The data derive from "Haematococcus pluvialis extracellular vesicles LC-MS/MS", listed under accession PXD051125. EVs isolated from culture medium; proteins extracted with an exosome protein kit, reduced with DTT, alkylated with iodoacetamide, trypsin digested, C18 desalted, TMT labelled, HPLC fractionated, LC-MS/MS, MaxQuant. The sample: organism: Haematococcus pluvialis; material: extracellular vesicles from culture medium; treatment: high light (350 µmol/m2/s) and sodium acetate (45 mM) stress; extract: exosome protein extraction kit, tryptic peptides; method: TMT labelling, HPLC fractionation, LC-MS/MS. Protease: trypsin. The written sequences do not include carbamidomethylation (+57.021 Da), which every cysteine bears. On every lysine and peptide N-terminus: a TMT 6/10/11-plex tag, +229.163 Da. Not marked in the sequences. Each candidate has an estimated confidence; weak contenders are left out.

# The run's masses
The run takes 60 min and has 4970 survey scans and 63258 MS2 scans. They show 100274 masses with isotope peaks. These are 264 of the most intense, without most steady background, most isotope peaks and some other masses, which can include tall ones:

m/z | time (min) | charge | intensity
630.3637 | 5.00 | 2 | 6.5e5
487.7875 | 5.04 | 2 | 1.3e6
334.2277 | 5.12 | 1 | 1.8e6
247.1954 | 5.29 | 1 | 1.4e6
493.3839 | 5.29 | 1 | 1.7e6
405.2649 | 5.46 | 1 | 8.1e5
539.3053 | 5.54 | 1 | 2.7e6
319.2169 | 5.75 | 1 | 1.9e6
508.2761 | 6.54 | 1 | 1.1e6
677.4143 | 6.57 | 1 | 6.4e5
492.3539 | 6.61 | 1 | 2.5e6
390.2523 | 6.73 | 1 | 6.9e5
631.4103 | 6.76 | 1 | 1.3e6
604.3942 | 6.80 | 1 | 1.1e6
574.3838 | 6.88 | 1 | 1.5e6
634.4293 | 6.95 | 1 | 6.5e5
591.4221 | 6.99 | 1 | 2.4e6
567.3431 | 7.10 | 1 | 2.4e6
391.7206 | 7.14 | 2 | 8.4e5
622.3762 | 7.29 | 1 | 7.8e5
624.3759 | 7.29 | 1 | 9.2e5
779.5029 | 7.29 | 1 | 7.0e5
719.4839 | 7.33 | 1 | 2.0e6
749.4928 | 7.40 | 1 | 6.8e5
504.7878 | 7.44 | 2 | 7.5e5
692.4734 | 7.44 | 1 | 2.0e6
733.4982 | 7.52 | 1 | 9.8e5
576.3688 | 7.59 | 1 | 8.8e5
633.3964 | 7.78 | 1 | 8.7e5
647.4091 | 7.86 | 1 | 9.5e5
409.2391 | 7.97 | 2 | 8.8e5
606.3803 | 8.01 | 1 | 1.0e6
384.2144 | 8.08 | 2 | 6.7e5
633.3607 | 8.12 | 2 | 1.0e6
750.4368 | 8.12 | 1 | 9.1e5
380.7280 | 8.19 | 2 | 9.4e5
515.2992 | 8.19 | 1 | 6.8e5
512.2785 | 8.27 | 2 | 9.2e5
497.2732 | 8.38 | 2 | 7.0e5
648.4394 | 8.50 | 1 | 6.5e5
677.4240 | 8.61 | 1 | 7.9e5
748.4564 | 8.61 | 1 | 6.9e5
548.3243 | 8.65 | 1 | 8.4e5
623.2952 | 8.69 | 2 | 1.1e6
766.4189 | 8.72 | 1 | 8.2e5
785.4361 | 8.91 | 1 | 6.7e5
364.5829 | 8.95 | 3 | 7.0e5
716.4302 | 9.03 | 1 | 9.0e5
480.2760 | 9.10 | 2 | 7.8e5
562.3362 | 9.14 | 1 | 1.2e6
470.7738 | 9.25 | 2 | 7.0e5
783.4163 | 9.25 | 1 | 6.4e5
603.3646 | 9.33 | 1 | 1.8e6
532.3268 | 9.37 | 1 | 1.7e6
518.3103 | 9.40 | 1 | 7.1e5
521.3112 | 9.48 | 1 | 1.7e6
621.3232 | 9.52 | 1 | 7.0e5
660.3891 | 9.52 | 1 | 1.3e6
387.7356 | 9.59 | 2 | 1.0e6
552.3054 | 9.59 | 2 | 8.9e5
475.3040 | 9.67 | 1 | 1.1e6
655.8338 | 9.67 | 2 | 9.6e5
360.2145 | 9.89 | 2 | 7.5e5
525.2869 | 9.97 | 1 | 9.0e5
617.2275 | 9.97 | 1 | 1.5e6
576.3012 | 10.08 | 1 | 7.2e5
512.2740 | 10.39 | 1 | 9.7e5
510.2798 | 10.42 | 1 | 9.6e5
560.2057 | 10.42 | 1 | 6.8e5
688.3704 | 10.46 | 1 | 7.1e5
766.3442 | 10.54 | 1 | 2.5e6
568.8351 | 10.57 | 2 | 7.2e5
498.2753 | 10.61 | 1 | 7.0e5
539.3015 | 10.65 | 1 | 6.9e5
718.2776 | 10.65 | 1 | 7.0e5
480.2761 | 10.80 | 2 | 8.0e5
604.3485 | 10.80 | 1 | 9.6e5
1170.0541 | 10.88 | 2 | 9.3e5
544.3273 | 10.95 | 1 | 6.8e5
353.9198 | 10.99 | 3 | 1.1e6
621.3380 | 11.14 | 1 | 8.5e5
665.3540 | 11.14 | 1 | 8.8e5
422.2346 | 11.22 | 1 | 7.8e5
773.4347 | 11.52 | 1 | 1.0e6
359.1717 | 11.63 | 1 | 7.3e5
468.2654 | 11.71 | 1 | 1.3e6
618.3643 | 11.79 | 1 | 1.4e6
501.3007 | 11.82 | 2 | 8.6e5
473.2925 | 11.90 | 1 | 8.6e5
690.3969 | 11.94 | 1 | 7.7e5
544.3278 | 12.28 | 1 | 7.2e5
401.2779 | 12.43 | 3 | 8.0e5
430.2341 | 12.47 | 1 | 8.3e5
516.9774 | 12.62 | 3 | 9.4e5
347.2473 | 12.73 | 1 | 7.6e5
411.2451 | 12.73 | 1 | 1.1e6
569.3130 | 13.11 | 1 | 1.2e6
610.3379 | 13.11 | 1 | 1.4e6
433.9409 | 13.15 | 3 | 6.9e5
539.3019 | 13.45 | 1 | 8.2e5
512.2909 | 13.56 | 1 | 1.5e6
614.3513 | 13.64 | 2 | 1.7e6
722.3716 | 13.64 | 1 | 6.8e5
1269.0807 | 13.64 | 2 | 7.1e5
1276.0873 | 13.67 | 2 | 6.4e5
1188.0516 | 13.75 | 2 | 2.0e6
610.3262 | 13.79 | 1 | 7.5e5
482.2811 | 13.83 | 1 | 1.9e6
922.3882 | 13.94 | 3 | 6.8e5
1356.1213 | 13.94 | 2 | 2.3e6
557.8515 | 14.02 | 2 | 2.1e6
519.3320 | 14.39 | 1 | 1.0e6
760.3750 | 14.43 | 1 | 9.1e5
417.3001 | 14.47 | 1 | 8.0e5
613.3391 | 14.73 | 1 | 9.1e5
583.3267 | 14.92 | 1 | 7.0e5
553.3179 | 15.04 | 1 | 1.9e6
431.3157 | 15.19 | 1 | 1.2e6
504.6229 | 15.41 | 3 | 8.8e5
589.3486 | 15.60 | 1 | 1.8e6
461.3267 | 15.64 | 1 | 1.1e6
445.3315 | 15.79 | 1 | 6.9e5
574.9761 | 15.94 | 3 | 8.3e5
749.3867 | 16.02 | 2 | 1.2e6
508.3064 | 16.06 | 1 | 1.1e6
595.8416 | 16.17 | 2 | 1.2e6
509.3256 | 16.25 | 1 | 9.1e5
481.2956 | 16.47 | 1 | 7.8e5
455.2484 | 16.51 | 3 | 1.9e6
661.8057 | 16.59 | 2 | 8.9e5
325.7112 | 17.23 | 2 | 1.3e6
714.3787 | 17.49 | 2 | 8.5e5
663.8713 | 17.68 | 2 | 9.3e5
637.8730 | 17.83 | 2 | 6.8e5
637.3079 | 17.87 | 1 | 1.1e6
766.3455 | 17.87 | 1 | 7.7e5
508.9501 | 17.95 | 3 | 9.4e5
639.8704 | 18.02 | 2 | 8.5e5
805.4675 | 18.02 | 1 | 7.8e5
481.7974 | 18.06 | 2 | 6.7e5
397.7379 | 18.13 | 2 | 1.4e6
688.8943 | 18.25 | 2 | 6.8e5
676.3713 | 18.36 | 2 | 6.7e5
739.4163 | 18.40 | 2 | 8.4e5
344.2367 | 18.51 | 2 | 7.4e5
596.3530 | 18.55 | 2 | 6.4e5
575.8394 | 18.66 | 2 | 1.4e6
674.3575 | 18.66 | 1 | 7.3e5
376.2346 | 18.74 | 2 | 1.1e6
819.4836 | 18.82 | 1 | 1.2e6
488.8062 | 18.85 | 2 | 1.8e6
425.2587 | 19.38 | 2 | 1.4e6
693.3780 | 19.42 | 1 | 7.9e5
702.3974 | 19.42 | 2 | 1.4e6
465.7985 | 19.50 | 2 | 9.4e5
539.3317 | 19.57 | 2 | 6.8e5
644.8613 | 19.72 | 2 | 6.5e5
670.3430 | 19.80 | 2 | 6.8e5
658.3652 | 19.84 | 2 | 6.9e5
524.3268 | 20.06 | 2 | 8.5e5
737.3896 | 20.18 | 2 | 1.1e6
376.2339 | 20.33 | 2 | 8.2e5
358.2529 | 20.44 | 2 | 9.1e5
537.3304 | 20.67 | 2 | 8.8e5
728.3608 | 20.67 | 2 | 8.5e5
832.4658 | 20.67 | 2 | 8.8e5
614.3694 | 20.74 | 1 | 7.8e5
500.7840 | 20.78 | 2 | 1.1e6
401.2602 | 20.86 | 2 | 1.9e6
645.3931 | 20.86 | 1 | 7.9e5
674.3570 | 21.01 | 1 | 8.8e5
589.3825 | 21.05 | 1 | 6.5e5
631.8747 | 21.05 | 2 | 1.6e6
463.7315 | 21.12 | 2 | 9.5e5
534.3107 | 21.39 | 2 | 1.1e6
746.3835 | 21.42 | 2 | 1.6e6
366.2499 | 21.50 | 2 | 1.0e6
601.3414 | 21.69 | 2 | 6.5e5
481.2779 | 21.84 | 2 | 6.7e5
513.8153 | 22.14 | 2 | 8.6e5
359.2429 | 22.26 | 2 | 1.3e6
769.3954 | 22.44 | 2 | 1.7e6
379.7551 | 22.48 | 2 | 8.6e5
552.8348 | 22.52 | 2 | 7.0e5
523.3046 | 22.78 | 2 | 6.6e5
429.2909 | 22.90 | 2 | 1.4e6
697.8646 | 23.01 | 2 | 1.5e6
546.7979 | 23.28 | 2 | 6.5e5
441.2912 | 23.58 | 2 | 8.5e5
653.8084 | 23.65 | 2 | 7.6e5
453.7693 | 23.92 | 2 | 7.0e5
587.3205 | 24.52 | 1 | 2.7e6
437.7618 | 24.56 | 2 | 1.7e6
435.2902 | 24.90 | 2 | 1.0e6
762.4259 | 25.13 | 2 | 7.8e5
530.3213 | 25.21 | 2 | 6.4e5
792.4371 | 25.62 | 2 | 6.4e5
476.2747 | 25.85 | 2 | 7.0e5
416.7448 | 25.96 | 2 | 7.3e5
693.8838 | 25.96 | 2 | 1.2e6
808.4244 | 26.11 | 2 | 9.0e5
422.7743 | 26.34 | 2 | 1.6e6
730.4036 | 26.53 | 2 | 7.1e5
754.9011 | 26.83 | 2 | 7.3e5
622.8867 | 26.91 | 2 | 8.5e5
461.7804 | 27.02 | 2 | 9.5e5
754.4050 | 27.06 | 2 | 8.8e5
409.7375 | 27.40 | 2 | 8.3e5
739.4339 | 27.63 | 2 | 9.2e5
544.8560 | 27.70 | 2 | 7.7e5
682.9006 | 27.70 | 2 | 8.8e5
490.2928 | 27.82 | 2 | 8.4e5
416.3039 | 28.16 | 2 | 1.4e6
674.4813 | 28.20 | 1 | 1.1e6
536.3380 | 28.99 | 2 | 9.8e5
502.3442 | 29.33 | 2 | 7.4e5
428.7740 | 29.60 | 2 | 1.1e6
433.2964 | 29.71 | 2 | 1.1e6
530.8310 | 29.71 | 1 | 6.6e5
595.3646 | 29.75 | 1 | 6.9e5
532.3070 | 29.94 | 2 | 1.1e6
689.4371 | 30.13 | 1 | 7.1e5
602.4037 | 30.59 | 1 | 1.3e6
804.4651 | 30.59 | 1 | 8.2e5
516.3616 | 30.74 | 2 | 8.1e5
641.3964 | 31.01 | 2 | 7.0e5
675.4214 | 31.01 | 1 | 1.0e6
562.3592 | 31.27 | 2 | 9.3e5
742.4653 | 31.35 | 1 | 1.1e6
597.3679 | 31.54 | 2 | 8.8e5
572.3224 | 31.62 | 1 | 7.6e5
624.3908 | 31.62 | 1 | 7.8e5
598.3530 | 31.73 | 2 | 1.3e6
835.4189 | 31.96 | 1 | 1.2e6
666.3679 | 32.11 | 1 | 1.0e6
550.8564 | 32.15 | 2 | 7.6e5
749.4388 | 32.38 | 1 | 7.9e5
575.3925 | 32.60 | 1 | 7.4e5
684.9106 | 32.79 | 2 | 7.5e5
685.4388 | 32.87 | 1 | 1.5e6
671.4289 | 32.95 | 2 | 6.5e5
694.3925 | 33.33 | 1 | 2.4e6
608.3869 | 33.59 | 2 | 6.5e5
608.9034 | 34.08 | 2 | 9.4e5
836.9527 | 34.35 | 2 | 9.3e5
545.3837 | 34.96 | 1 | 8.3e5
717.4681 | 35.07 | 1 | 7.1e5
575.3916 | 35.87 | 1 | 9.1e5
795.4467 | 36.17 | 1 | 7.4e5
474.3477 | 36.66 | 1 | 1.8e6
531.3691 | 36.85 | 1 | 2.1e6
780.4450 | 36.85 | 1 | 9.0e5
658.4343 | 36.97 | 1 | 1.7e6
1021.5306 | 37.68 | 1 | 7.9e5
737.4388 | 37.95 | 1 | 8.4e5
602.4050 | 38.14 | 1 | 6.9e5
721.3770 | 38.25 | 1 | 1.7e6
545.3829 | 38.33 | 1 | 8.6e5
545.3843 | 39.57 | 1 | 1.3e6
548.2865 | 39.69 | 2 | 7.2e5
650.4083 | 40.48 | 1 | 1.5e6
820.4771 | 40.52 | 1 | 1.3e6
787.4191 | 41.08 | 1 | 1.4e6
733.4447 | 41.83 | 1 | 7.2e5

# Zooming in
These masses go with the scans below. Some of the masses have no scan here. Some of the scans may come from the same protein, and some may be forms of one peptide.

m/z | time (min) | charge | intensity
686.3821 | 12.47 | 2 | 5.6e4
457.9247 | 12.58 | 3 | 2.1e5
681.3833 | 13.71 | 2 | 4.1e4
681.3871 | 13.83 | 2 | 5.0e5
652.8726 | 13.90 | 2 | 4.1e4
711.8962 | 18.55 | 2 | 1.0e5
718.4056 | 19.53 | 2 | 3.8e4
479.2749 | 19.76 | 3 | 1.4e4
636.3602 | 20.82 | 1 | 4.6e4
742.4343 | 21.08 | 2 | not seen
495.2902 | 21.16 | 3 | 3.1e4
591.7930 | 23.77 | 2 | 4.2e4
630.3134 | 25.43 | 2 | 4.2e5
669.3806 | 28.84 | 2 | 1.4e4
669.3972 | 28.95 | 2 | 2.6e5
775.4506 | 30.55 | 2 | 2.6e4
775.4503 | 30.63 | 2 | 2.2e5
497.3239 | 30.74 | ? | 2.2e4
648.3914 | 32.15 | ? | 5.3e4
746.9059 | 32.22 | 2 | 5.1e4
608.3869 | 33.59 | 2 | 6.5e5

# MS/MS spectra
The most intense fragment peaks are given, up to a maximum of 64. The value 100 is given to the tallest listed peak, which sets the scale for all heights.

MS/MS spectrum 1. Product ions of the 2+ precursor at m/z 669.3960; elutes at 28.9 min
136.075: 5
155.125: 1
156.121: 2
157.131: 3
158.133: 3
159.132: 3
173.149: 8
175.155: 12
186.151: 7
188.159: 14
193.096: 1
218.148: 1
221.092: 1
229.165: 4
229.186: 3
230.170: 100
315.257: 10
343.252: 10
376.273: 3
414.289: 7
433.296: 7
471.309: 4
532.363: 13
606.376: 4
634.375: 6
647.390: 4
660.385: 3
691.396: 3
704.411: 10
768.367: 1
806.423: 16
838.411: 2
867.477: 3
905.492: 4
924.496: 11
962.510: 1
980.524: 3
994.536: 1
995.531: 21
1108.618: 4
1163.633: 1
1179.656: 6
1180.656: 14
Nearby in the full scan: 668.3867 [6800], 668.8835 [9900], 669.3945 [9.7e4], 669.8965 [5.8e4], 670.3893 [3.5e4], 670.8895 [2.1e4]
Interpretation: IAGYGDVGK (prob. 0.99)
Source protein: Adenosylhomocysteinase (HaLaN_26700, A0A6A0A6R6, Haematococcus lacustris)
Assigned peaks:
136.075 → imm. Y
193.096 → int(GY-CO)
221.092 → int(GY)
230.170 → whole tag
315.257 → a1
343.252 → b1
376.273 → y1
414.289 → b2
433.296 → y2
471.309 → b3
532.363 → y3
606.376 → a4
634.375 → b4
647.390 → y4
660.385 → prec-H2O 2+
691.396 → b5
704.411 → y5
806.423 → b6
867.477 → y6
905.492 → b7
924.496 → y7
962.510 → b8
995.531 → y8

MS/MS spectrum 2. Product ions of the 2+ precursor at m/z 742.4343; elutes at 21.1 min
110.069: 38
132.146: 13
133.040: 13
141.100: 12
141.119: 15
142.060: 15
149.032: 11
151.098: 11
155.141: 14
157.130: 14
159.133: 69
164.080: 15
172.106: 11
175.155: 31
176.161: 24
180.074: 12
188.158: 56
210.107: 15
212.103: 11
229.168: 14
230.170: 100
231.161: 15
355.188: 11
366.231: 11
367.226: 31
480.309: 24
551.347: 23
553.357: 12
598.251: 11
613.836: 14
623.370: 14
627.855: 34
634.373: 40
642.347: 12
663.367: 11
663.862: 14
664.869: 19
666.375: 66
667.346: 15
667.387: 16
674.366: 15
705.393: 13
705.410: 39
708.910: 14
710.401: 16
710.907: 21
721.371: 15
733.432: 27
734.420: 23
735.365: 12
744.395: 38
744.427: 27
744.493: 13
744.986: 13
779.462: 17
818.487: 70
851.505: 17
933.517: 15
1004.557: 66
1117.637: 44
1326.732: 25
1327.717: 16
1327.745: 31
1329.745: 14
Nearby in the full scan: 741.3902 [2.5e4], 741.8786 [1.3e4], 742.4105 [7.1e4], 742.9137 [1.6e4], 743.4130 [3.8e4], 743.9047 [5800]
Interpretation: HIADLAGNSK (prob. 0.99)
Source protein: phosphopyruvate hydratase (HaLaN_24834, A0A699ZXB8, Haematococcus lacustris)
Assigned peaks:
110.069 → imm. H
230.170 → whole tag
367.226 → b1
480.309 → b2
551.347 → b3
634.373 → y4
666.375 → b4
705.410 → y5
733.432 → prec-H2O 2+
779.462 → b5
818.487 → y6
933.517 → y7
1004.557 → y8
1117.637 → y9

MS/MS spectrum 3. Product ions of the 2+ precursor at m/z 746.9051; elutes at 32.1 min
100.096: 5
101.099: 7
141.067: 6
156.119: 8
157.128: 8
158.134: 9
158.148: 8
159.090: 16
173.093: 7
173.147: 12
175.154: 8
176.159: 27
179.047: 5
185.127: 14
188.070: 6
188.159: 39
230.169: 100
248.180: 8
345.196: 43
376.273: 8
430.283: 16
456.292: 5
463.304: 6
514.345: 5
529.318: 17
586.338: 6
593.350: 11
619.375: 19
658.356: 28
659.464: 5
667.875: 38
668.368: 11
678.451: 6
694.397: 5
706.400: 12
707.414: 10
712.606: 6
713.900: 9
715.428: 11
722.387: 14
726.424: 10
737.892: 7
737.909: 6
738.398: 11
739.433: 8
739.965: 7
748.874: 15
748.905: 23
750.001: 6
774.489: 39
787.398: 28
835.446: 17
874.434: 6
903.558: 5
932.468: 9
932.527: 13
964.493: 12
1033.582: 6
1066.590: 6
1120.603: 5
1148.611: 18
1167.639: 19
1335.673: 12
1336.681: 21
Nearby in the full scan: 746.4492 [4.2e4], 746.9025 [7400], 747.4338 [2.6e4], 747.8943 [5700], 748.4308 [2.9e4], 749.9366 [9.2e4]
Interpretation: DLAEESGWK (prob. 0.99)
Source protein: Transmembrane 9 superfamily member (HaLaN_06245, A0A699YWH3, Haematococcus lacustris)
Assigned peaks:
159.090 → imm. W
230.169 → whole tag
345.196 → b1
376.273 → y1
430.283 → a2
529.318 → b3
619.375 → y3
658.356 → b4
706.400 → y4
737.909 → prec-H2O 2+
738.398 → prec-NH3 2+
787.398 → b5
835.446 → y5
874.434 → b6
964.493 → y6
1148.611 → y8

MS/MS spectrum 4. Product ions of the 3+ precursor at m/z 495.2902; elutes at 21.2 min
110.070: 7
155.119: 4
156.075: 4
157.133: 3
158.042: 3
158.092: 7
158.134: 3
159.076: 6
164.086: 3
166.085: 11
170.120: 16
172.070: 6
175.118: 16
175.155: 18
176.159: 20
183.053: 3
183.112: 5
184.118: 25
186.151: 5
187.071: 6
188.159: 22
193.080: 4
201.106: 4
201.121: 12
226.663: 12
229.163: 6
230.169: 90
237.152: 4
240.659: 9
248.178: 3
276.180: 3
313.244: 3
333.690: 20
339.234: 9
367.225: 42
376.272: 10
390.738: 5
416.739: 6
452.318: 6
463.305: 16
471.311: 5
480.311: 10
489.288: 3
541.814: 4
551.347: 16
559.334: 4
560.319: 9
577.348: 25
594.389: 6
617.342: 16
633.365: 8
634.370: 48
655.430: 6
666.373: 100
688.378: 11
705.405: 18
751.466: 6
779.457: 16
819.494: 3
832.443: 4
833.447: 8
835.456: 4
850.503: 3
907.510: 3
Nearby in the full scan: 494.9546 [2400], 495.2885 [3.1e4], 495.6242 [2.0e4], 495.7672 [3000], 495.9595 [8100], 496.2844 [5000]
Same neutral mass as scan 2, in a different charge state and at about the same time. The peaks in common include scan 2's b1, b2, b3, b4, b5, y4 and y5.
Interpretation: HIADLAGNSK (prob. 0.99)
Source protein: phosphopyruvate hydratase (HaLaN_24834, A0A699ZXB8, Haematococcus lacustris)
Assigned peaks:
110.070 → imm. H
159.076 → int(AD-CO)
172.070 → int(GN)
184.118 → b1 2+
187.071 → int(AD)
230.169 → whole tag
240.659 → b2 2+
276.180 → b3 2+
333.690 → b4 2+
339.234 → a1
367.225 → b1
376.272 → y1
452.318 → a2
463.305 → y2
480.311 → b2
489.288 → prec-H2O 3+
551.347 → b3
559.334 → y3-H2O
560.319 → y3-NH3
577.348 → y3
617.342 → y4-NH3
634.370 → y4
666.373 → b4
688.378 → y5-NH3
705.405 → y5
751.466 → a5
779.457 → b5
907.510 → b7

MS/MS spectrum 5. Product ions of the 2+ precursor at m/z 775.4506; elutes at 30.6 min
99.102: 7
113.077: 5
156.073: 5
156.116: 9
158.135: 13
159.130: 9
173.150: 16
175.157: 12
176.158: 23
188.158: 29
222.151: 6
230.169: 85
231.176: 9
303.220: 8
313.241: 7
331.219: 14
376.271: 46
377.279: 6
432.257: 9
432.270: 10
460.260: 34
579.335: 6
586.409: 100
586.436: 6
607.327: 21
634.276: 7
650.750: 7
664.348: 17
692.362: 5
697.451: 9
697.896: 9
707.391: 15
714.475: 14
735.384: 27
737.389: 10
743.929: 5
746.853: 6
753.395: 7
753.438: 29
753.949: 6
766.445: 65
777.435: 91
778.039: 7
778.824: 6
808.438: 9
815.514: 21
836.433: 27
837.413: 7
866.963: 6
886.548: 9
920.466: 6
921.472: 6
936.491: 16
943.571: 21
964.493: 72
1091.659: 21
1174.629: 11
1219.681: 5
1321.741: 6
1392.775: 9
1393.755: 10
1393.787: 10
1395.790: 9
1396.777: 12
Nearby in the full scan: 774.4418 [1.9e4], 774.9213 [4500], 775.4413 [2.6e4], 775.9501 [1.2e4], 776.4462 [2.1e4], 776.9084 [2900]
Interpretation: TEFGATQPLK (prob. 0.99)
Source protein: Adenosylhomocysteinase (HaLaN_26700, A0A6A0A6R6, Haematococcus lacustris)
Assigned peaks:
230.169 → whole tag
303.220 → a1
331.219 → b1
376.271 → y1
432.270 → a2
460.260 → b2
579.335 → a3
586.409 → y3
607.327 → b3
664.348 → b4
697.451 → y4-NH3
707.391 → a5
714.475 → y4
735.384 → b5
766.445 → prec-H2O 2+
808.438 → a6
815.514 → y5
836.433 → b6
886.548 → y6
936.491 → a7
943.571 → y7
964.493 → b7
1174.629 → b9
1219.681 → y9

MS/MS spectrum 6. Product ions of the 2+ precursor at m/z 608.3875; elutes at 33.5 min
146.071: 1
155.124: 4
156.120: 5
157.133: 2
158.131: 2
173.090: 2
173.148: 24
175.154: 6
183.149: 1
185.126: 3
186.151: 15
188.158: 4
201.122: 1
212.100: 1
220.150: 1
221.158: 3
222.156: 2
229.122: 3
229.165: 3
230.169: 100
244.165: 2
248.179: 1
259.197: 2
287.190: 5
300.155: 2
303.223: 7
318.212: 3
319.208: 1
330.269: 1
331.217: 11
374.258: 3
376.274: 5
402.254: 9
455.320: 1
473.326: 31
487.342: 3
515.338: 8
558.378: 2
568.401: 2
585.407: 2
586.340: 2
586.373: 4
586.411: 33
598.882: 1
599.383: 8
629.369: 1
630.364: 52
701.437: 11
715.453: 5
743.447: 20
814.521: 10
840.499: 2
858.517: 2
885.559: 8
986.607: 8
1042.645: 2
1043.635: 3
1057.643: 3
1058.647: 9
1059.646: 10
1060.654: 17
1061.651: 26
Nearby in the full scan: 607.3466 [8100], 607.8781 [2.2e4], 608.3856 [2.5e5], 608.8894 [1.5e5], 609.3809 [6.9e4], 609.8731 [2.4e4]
Interpretation: TALDLPK (prob. 0.98)
Source protein: PsbB (psbB, A0A0S2ID90, Haematococcus lacustris)
Assigned peaks:
157.133 → int(AL-CO)
185.126 → int(AL)
230.169 → whole tag
300.155 → int(ALD)
303.223 → a1
331.217 → b1
374.258 → a2
376.274 → y1
402.254 → b2
455.320 → y2-H2O
473.326 → y2
487.342 → a3
515.338 → b3
568.401 → y3-H2O
586.411 → y3
599.383 → prec-H2O 2+
630.364 → b4
701.437 → y4
715.453 → a5
743.447 → b5
814.521 → y5
840.499 → b6
885.559 → y6

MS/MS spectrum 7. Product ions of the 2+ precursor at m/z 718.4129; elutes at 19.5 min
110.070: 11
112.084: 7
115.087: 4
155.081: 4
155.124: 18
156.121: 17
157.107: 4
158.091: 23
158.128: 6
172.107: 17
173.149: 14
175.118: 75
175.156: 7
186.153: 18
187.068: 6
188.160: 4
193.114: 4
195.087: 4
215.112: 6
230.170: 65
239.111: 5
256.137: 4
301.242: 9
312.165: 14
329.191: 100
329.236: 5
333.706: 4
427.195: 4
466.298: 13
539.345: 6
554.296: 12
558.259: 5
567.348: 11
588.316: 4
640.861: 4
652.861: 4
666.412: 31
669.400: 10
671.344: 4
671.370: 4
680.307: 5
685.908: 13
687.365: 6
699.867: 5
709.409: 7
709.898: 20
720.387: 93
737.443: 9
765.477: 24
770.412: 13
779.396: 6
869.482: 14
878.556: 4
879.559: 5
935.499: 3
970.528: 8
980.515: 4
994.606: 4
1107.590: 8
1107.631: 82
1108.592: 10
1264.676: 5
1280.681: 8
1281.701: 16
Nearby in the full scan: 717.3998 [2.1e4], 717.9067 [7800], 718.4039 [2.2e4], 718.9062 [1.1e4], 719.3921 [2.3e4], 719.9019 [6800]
Interpretation: VHTVVINDPGR (prob. 0.99)
Source protein: PsbB (psbB, A0A0S2ID90, Haematococcus lacustris)
Assigned peaks:
110.070 → imm. H
155.081 → int(PG)
157.107 → y1-H2O
158.091 → y1-NH3
175.118 → y1
215.112 → y2-NH3
230.170 → whole tag
239.111 → int(HT)
301.242 → a1
312.165 → y3-NH3
329.191 → y3
329.236 → b1
427.195 → y4-NH3
466.298 → b2
539.345 → a3
554.296 → y10 2+
558.259 → y5
567.348 → b3
666.412 → b4
671.344 → y6
709.409 → prec-H2O 2+
709.898 → prec-NH3 2+
765.477 → b5
770.412 → y7
869.482 → y8
878.556 → b6
970.528 → y9
1107.590 → y10
1107.631 → b8
1108.592 → y10 isotope

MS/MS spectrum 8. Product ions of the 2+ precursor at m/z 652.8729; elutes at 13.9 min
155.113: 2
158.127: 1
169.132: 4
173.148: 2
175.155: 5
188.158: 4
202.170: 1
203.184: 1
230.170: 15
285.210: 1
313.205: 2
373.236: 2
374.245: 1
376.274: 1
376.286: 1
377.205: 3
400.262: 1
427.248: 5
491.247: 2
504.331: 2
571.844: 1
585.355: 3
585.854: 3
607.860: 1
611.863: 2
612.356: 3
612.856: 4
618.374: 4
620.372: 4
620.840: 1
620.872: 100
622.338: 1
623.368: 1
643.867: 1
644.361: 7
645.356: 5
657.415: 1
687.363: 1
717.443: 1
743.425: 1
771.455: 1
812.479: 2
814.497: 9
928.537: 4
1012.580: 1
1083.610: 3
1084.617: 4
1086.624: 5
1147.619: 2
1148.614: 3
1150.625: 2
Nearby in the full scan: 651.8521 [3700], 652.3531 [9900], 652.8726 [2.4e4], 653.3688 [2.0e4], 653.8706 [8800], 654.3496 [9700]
Interpretation: M[Oxidation]NPVNQK (prob. 0.99)
Source protein: phosphopyruvate hydratase (HaLaN_24834, A0A699ZXB8, Haematococcus lacustris)
Assigned peaks:
230.170 → whole tag
376.274 → y1
377.205 → b1
427.248 → b2-CH4SO
491.247 → b2
504.331 → y2
618.374 → y3
620.872 → prec-CH4SO 2+
623.368 → b4-CH4SO
643.867 → prec-H2O 2+
644.361 → prec-NH3 2+
687.363 → b4
717.443 → y4
814.497 → y5
928.537 → y6

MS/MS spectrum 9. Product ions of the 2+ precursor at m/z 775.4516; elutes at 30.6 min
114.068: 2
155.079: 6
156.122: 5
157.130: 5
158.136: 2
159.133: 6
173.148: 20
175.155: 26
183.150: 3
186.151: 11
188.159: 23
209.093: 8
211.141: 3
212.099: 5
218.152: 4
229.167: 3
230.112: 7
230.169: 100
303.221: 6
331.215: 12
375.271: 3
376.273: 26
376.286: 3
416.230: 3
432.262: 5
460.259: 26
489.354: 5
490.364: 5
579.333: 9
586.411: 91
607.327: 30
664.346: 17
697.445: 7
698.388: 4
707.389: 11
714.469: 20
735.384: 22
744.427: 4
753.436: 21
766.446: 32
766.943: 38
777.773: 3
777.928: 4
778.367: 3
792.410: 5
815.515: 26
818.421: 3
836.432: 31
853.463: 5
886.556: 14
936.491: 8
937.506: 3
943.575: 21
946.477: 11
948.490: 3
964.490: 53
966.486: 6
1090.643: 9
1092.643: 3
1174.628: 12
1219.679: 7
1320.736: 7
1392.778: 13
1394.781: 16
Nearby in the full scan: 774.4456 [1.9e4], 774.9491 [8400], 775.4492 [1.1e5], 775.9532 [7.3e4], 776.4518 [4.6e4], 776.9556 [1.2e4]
Same precursor as scan 5 and at about the same time. Recurring here: that scan's b9, y1, y3, y4, y5, y6, y7 and y9.
Interpretation: TEFGATQPLK (prob. 0.99)
Source protein: Adenosylhomocysteinase (HaLaN_26700, A0A6A0A6R6, Haematococcus lacustris)
Assigned peaks:
183.150 → int(PL-CO)
211.141 → int(PL)
230.112 → int(TQ)
230.169 → whole tag
303.221 → a1
331.215 → b1
376.273 → y1
432.262 → a2
460.259 → b2
489.354 → y2
579.333 → a3
586.411 → y3
607.327 → b3
664.346 → b4
697.445 → y4-NH3
707.389 → a5
714.469 → y4
735.384 → b5
766.446 → prec-H2O 2+
766.943 → prec-NH3 2+
815.515 → y5
818.421 → b6-H2O
836.432 → b6
886.556 → y6
936.491 → a7
943.575 → y7
946.477 → b7-H2O
964.490 → b7
1090.643 → y8
1174.628 → b9
1219.679 → y9

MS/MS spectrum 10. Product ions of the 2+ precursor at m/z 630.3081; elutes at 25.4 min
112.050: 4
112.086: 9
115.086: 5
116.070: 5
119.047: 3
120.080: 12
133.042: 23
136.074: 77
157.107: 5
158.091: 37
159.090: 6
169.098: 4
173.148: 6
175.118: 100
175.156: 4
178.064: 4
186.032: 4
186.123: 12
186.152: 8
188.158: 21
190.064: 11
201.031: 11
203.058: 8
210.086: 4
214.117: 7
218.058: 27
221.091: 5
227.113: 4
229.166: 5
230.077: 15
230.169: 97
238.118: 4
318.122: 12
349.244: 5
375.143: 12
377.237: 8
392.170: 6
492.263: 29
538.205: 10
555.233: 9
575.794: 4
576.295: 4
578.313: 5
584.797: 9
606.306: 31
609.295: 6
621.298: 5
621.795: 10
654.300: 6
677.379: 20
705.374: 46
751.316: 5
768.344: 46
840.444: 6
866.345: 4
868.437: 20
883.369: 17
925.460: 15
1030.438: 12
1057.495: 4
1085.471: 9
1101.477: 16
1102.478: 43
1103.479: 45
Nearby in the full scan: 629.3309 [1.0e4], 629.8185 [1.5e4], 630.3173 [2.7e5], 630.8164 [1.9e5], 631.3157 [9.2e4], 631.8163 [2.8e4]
Interpretation: FDNVYGCR (prob. 0.99)
Source protein: Adenosylhomocysteinase (HaLaN_26700, A0A6A0A6R6, Haematococcus lacustris)
Assigned peaks:
112.086 → imm. R-NH3
120.080 → imm. F
133.042 → imm. C(cam)
136.074 → imm. Y
157.107 → y1-H2O
158.091 → y1-NH3
175.118 → y1
186.123 → int(NV-CO)
190.064 → int(GC-CO)
214.117 → int(NV)
218.058 → int(GC)
221.091 → int(YG)
230.077 → int(DN)
230.169 → whole tag
318.122 → y2-NH3
349.244 → a1
375.143 → y3-NH3
377.237 → b1
392.170 → y3
492.263 → b2
538.205 → y4-NH3
555.233 → y4
578.313 → a3
606.306 → b3
621.298 → prec-H2O 2+
621.795 → prec-NH3 2+
654.300 → y5
677.379 → a4
705.374 → b4
751.316 → y6-NH3
768.344 → y6
840.444 → a5
866.345 → y7-NH3
868.437 → b5
883.369 → y7
925.460 → b6

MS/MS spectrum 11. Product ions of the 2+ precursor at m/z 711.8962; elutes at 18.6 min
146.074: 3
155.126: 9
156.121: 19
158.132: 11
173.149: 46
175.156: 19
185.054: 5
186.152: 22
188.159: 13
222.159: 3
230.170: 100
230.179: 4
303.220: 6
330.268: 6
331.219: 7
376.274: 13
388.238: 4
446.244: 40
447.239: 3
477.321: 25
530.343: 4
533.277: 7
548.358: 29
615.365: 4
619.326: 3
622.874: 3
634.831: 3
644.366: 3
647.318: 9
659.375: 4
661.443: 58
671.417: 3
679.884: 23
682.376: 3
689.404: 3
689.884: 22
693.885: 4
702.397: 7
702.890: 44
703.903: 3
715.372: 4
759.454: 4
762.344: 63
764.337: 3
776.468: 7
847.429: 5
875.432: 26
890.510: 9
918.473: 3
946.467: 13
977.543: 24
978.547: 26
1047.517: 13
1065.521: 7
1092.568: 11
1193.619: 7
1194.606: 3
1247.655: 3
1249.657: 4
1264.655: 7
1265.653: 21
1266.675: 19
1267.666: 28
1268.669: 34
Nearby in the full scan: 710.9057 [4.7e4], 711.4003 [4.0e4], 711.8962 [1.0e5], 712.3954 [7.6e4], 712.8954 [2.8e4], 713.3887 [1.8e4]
Interpretation: TDSNDLATK (prob. 0.99)
Source protein: Translation initiation factor IF-3 (HaLaN_24989, A0A6A0A4Y3, Haematococcus lacustris)
Assigned peaks:
230.170 → whole tag
303.220 → a1
331.219 → b1
376.274 → y1
446.244 → b2
477.321 → y2
530.343 → y3-H2O
533.277 → b3
548.358 → y3
619.326 → a4
647.318 → b4
661.443 → y4
702.890 → prec-H2O 2+
762.344 → b5
776.468 → y5
847.429 → a6
875.432 → b6
890.510 → y6
918.473 → a7
946.467 → b7
977.543 → y7
978.547 → y7 isotope
1047.517 → b8
1092.568 → y8

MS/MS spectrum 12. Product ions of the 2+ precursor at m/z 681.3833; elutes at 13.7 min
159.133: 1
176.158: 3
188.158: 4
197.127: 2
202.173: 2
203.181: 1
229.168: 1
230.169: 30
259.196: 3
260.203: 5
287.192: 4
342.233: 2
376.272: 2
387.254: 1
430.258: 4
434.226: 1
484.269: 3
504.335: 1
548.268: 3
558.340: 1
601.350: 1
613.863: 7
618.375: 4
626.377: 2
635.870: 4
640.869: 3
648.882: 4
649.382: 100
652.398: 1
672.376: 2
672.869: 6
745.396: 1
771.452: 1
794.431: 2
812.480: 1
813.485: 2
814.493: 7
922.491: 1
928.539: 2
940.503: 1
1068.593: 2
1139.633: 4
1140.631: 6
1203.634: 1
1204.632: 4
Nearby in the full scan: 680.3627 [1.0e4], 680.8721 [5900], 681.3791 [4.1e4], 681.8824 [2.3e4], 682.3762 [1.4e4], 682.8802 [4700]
Relative to scan 8, the neutral mass is about 57.02 Da heavier. Recurring here: scan 8's y1, y2, y3, y5 and y6. Moved by the same mass: that scan's b1 to 434.226 (b2 here), b2 to 548.268 (b3 here).
Interpretation: GM[Oxidation]NPVNQK (prob. 0.99)
Source protein: phosphopyruvate hydratase (HaLaN_24834, A0A699ZXB8, Haematococcus lacustris)
Assigned peaks:
230.169 → whole tag
259.196 → a1
287.192 → b1
376.272 → y1
434.226 → b2
484.269 → b3-CH4SO
504.335 → y2
548.268 → b3
601.350 → y3-NH3
618.375 → y3
649.382 → prec-CH4SO 2+
672.376 → prec-H2O 2+
672.869 → prec-NH3 2+
794.431 → b6-CH4SO
814.493 → y5
922.491 → b7-CH4SO
928.539 → y6

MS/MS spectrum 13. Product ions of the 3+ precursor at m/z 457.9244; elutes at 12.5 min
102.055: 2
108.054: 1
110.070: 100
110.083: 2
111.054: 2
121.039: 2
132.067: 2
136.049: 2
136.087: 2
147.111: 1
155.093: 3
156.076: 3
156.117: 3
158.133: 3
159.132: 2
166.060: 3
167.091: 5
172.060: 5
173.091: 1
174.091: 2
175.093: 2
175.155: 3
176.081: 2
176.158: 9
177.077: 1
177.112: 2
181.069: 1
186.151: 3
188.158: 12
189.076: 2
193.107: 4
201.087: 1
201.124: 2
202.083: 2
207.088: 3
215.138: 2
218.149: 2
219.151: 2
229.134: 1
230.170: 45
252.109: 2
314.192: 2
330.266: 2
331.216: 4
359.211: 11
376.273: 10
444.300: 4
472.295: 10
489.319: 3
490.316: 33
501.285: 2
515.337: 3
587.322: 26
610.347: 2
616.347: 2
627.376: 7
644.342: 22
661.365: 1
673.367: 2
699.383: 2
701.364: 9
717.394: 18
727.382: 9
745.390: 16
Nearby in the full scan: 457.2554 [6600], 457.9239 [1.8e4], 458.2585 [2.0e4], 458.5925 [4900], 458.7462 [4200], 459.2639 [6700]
Interpretation: ELDGTHNK (prob. 0.99)
Source protein: phosphopyruvate hydratase (HaLaN_24834, A0A699ZXB8, Haematococcus lacustris)
Assigned peaks:
102.055 → imm. E
110.070 → imm. H
230.170 → whole tag
252.109 → int(HN)
314.192 → y3 2+
331.216 → a1
359.211 → b1
376.273 → y1
444.300 → a2
472.295 → b2
490.316 → y2
587.322 → b3
610.347 → y3-NH3
616.347 → a4
627.376 → y3
644.342 → b4
717.394 → a5
727.382 → b5-H2O
745.390 → b5

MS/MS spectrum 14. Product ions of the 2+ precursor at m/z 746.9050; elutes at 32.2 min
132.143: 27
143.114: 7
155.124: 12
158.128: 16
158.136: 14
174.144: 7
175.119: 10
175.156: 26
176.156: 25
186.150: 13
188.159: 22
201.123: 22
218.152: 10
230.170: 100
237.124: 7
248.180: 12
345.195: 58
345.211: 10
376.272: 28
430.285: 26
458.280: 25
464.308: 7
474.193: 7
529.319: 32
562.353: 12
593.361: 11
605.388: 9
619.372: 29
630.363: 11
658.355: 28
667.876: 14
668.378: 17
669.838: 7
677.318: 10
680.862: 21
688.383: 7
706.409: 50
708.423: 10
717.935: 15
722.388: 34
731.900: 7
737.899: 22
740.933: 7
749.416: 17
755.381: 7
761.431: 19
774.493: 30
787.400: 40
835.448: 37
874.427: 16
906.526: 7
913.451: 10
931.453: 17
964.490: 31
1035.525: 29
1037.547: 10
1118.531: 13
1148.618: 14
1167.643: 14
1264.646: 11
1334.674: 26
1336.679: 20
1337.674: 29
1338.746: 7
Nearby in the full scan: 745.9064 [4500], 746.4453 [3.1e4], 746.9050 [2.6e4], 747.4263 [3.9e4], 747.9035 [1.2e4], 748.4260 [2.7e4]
The same precursor as scan 3 and at about the same time. The peaks in common include scan 3's b5, b6, y1, y3, y4, y5, y6 and y8.
Interpretation: DLAEESGWK (prob. 0.99)
Source protein: Transmembrane 9 superfamily member (HaLaN_06245, A0A699YWH3, Haematococcus lacustris)
Assigned peaks:
230.170 → whole tag
345.195 → b1
376.272 → y1
430.285 → a2
458.280 → b2
529.319 → b3
562.353 → y2
619.372 → y3
630.363 → a4
658.355 → b4
706.409 → y4
737.899 → prec-H2O 2+
787.400 → b5
835.448 → y5
874.427 → b6
913.451 → b7-H2O
931.453 → b7
964.490 → y6
1035.525 → y7
1148.618 → y8

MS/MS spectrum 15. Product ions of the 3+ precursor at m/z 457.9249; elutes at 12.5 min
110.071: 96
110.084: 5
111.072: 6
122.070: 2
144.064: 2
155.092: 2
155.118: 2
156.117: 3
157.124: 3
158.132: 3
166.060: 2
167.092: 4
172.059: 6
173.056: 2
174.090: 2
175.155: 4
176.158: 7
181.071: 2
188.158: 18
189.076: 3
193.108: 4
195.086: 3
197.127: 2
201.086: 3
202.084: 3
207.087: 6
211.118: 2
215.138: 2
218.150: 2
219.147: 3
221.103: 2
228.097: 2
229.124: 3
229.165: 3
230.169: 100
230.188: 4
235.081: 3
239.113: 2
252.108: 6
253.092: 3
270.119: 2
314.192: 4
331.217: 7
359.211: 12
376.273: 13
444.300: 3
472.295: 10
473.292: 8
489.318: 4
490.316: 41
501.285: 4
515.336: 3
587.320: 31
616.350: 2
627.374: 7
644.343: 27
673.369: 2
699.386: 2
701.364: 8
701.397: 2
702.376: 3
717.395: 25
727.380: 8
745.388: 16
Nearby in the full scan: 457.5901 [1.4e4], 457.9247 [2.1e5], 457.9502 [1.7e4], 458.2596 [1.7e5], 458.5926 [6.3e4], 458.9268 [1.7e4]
Same precursor as scan 13 and at about the same time. The peaks in common include that scan's b2, b3, b4, b5, y1, y2, y3 and y3 2+.
Interpretation: ELDGTHNK (prob. 0.99)
Source protein: phosphopyruvate hydratase (HaLaN_24834, A0A699ZXB8, Haematococcus lacustris)
Assigned peaks:
110.071 → imm. H
111.072 → imm. H isotope
173.056 → int(DG)
211.118 → int(TH-CO)
221.103 → int(TH-H2O)
230.169 → whole tag
239.113 → int(TH)
252.108 → int(HN)
314.192 → y3 2+
331.217 → a1
359.211 → b1
376.273 → y1
444.300 → a2
472.295 → b2
473.292 → y2-NH3
490.316 → y2
587.320 → b3
616.350 → a4
627.374 → y3
644.343 → b4
717.395 → a5
727.380 → b5-H2O
745.388 → b5

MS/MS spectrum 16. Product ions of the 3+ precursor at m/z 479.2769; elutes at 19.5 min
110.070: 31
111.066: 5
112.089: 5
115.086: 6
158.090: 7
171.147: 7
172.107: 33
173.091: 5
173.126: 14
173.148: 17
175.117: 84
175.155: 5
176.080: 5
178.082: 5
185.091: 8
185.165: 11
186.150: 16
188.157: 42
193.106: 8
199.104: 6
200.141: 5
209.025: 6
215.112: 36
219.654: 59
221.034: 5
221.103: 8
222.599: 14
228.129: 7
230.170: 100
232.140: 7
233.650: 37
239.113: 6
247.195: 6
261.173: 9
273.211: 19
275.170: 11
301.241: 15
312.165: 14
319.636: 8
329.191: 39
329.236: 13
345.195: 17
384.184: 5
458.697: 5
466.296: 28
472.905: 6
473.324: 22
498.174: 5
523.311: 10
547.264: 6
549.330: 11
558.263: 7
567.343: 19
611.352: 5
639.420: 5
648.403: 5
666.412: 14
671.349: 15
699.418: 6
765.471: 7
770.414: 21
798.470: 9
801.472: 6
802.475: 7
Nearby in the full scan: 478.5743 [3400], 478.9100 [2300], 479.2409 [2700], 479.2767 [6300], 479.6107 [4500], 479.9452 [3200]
Same neutral mass as scan 7, at another charge and at about the same time. The peaks in common include that scan's b3, b4, b5, y1, y3, y5, y6 and y7.
Interpretation: VHTVVINDPGR (prob. 0.99)
Source protein: PsbB (psbB, A0A0S2ID90, Haematococcus lacustris)
Assigned peaks:
110.070 → imm. H
158.090 → y1-NH3
175.117 → y1
215.112 → y2-NH3
221.103 → int(HT-H2O)
230.170 → whole tag
232.140 → y2
233.650 → b2 2+
239.113 → int(HT)
275.170 → b3-H2O 2+
301.241 → a1
312.165 → y3-NH3
329.191 → y3
329.236 → b1
466.296 → b2
549.330 → b3-H2O
558.263 → y5
567.343 → b3
648.403 → b4-H2O
666.412 → b4
671.349 → y6
765.471 → b5
770.414 → y7

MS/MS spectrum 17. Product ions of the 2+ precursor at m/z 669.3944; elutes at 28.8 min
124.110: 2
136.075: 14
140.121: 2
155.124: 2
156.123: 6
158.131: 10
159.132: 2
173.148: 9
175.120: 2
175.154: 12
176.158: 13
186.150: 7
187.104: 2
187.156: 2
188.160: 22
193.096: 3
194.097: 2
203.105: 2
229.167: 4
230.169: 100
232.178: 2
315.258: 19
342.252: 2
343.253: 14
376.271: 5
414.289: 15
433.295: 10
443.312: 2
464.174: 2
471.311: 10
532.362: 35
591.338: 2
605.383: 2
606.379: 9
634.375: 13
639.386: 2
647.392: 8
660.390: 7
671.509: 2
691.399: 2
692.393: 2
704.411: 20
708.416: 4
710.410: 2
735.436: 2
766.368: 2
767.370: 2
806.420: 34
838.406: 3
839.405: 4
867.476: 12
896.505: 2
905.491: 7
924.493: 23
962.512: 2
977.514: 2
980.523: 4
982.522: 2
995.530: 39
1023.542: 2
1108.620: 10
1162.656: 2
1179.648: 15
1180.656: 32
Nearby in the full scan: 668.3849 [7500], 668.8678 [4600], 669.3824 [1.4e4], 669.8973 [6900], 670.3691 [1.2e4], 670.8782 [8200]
Same precursor as scan 1 and at about the same time. Recurring here: scan 1's y1, y2, y3, y4, y5, y6, y7 and y8.
Interpretation: IAGYGDVGK (prob. 0.99)
Source protein: Adenosylhomocysteinase (HaLaN_26700, A0A6A0A6R6, Haematococcus lacustris)
Assigned peaks:
136.075 → imm. Y
230.169 → whole tag
315.258 → a1
343.253 → b1
376.271 → y1
414.289 → b2
433.295 → y2
443.312 → a3
471.311 → b3
532.362 → y3
606.379 → a4
634.375 → b4
647.392 → y4
660.390 → prec-H2O 2+
691.399 → b5
704.411 → y5
806.420 → b6
867.476 → y6
905.491 → b7
924.493 → y7
962.512 → b8
977.514 → y8-H2O
995.530 → y8

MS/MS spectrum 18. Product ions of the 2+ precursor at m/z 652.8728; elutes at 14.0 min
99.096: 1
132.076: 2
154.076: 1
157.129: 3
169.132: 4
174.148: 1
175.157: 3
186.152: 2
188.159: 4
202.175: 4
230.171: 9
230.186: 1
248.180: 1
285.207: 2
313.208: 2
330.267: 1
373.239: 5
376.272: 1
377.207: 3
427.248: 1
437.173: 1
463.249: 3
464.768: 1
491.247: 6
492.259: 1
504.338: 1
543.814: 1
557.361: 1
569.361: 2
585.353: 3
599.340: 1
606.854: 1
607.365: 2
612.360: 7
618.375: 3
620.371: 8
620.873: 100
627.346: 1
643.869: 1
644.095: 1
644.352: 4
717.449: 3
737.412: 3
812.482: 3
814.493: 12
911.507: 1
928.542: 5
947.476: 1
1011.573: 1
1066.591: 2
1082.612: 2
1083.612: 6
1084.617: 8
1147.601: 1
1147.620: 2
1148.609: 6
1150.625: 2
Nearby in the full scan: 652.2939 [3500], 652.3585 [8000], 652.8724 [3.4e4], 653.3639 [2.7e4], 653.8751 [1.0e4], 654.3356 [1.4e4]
The same precursor as scan 8 and at about the same time. Shared peaks include that scan's b1, b2, y1, y2, y3, y4, y5 and y6.
Interpretation: M[Oxidation]NPVNQK (prob. 0.99)
Source protein: phosphopyruvate hydratase (HaLaN_24834, A0A699ZXB8, Haematococcus lacustris)
Assigned peaks:
230.171 → whole tag
376.272 → y1
377.207 → b1
427.248 → b2-CH4SO
463.249 → a2
464.768 → y6 2+
491.247 → b2
504.338 → y2
618.375 → y3
620.873 → prec-CH4SO 2+
643.869 → prec-H2O 2+
644.352 → prec-NH3 2+
717.449 → y4
737.412 → b5-CH4SO
814.493 → y5
911.507 → y6-NH3
928.542 → y6

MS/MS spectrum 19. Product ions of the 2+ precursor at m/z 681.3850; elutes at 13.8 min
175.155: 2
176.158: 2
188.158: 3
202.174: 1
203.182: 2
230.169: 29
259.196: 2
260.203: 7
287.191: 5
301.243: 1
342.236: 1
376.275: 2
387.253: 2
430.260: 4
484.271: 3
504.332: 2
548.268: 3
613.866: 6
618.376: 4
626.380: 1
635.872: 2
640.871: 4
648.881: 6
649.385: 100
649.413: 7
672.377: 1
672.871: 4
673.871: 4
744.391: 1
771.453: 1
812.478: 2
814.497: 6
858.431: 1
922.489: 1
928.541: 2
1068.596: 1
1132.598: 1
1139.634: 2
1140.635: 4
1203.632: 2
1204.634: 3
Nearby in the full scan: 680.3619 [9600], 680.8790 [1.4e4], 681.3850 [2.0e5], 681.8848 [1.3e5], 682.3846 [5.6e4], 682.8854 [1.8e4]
The same precursor as scan 12 and at about the same time. Shared peaks include scan 12's b1, b3, y1, y2, y3, y5 and y6.
Interpretation: GM[Oxidation]NPVNQK (prob. 0.90)
Source protein: phosphopyruvate hydratase (HaLaN_24834, A0A699ZXB8, Haematococcus lacustris)
Assigned peaks:
230.169 → whole tag
259.196 → a1
287.191 → b1
376.275 → y1
484.271 → b3-CH4SO
504.332 → y2
548.268 → b3
618.376 → y3
649.385 → prec-CH4SO 2+
672.377 → prec-H2O 2+
672.871 → prec-NH3 2+
744.391 → b5
814.497 → y5
858.431 → b6
922.489 → b7-CH4SO
928.541 → y6

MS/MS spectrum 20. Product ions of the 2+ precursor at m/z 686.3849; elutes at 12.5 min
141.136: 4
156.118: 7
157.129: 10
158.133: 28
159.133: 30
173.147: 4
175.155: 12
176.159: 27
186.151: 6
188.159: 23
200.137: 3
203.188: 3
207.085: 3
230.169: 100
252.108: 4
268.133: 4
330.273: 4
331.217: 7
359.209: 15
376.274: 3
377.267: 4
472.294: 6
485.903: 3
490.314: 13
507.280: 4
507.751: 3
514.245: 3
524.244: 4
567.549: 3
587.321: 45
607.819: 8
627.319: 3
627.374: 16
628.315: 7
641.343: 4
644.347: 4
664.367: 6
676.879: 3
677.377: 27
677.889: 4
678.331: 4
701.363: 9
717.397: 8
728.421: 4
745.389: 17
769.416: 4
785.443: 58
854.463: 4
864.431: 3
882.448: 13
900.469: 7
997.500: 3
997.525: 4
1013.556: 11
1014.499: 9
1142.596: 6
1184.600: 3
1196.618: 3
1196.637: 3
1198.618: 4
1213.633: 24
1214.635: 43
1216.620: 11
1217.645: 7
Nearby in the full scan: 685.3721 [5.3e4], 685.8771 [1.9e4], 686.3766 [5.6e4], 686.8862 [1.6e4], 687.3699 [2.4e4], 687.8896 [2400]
Same neutral mass as scan 15, in a different charge state and at about the same time. Recurring here: that scan's b1, b2, b3, b4, b5, y1, y2 and y3.
Interpretation: ELDGTHNK (prob. 0.99)
Source protein: phosphopyruvate hydratase (HaLaN_24834, A0A699ZXB8, Haematococcus lacustris)
Assigned peaks:
230.169 → whole tag
331.217 → a1
359.209 → b1
376.274 → y1
472.294 → b2
490.314 → y2
507.280 → y7 2+
587.321 → b3
627.374 → y3
644.347 → b4
677.377 → prec-H2O 2+
717.397 → a5
728.421 → y4
745.389 → b5
785.443 → y5
864.431 → b6-H2O
882.448 → b6
900.469 → y6
1013.556 → y7

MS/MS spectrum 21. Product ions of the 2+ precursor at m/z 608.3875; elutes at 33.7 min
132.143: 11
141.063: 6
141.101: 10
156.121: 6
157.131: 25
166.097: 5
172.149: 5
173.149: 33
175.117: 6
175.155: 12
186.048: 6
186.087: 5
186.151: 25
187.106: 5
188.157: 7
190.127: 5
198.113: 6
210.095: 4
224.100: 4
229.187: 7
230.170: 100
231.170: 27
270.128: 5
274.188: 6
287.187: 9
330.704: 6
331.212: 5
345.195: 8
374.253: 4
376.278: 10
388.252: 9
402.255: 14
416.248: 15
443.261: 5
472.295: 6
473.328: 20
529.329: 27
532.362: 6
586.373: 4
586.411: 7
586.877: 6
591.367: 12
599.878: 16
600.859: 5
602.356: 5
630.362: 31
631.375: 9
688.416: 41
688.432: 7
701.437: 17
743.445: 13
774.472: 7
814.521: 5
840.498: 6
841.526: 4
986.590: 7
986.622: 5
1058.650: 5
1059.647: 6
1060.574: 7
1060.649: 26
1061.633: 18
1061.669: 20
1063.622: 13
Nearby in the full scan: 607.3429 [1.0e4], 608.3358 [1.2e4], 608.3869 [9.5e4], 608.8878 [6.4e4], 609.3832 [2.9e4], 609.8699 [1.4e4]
The same precursor as scan 6 and at about the same time. The peaks in common include scan 6's b4, b5, b6, y1, y2, y3, y4 and y5.
Interpretation: TALDLPK (prob. 0.98)
Source protein: PsbB (psbB, A0A0S2ID90, Haematococcus lacustris)
Assigned peaks:
230.170 → whole tag
331.212 → b1
374.253 → a2
376.278 → y1
402.255 → b2
473.328 → y2
586.411 → y3
599.878 → prec-NH3 2+
630.362 → b4
701.437 → y4
743.445 → b5
814.521 → y5
840.498 → b6

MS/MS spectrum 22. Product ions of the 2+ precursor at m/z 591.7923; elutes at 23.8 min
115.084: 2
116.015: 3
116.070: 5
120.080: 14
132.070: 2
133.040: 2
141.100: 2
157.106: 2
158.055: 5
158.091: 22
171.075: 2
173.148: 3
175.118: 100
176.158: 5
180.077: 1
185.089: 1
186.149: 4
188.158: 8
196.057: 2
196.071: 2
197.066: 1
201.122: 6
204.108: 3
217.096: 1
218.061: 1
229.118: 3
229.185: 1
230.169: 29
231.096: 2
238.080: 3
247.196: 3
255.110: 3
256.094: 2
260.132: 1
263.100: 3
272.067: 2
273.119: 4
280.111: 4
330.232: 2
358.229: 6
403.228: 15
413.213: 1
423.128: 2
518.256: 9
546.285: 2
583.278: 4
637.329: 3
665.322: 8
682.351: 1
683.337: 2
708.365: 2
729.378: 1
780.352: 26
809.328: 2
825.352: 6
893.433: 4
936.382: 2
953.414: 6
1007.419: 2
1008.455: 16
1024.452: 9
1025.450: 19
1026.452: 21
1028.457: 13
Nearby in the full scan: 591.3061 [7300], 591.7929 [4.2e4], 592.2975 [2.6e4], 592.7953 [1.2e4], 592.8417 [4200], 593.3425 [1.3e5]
Interpretation: QCFDLDR (prob. 0.60); else other (prob. 0.40)
Source protein: Uncharacterized protein (HaLaN_19856, A0A699ZUJ7, Haematococcus lacustris), if the peptide is right
Assigned peaks:
120.080 → imm. F
157.106 → y1-H2O
158.091 → y1-NH3
175.118 → y1
201.122 → int(DL-CO)
229.118 → int(DL)
230.169 → whole tag
263.100 → int(FD)
273.119 → y2-NH3
330.232 → a1
358.229 → b1
403.228 → y3
423.128 → int(CFD)
518.256 → b2
583.278 → prec-NH3 2+
637.329 → a3
665.322 → b3
780.352 → b4
825.352 → y6
893.433 → b5
1008.455 → b6

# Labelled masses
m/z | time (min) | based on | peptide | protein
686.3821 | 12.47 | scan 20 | ELDGTHNK | phosphopyruvate hydratase (A0A699ZXB8)
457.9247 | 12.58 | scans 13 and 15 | ELDGTHNK | phosphopyruvate hydratase (A0A699ZXB8)
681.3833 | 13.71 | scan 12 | GM[Oxidation]NPVNQK | phosphopyruvate hydratase (A0A699ZXB8)
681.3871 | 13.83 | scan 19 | GM[Oxidation]NPVNQK | phosphopyruvate hydratase (A0A699ZXB8)
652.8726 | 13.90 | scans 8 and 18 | M[Oxidation]NPVNQK | phosphopyruvate hydratase (A0A699ZXB8)
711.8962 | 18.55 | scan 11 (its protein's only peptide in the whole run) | TDSNDLATK | Translation initiation factor IF-3 (A0A6A0A4Y3) (rests on one peptide)
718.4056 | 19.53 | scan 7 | VHTVVINDPGR | psbB
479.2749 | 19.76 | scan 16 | VHTVVINDPGR | psbB
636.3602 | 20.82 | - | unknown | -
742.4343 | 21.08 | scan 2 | HIADLAGNSK | phosphopyruvate hydratase (A0A699ZXB8)
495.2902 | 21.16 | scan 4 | HIADLAGNSK | phosphopyruvate hydratase (A0A699ZXB8)
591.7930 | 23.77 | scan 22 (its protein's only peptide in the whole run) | QCFDLDR (uncertain) | Uncharacterized protein (A0A699ZUJ7), if the peptide is right (rests on one peptide)
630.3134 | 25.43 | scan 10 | FDNVYGCR | Adenosylhomocysteinase (A0A6A0A6R6)
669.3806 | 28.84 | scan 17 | IAGYGDVGK | Adenosylhomocysteinase (A0A6A0A6R6)
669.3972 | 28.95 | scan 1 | IAGYGDVGK | Adenosylhomocysteinase (A0A6A0A6R6)
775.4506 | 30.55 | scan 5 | TEFGATQPLK | Adenosylhomocysteinase (A0A6A0A6R6)
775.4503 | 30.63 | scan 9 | TEFGATQPLK | Adenosylhomocysteinase (A0A6A0A6R6)
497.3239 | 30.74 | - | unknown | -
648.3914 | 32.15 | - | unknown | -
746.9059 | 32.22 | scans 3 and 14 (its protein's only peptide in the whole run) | DLAEESGWK | Transmembrane 9 superfamily member (A0A699YWH3) (rests on one peptide)
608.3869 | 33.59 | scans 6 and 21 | TALDLPK | psbB

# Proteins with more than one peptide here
- Scans 1, 5, 9, 10 and 17: 3 peptides of Adenosylhomocysteinase (HaLaN_26700, A0A6A0A6R6, Haematococcus lacustris). These scans cover residues 51-60, 245-252 and 274-282 of its 489 residues.
- Scans 2, 4, 8, 12, 13, 15, 18, 19 and 20: 4 peptides of phosphopyruvate hydratase (HaLaN_24834, A0A699ZXB8, Haematococcus lacustris). These scans cover residues 124-131, 139-146 and 176-185 of its 217 residues.
- Scans 6, 7, 16 and 21: 2 peptides of PsbB (psbB, A0A0S2ID90, Haematococcus lacustris). These scans cover residues 8-18 and 131-137 of its 200 residues.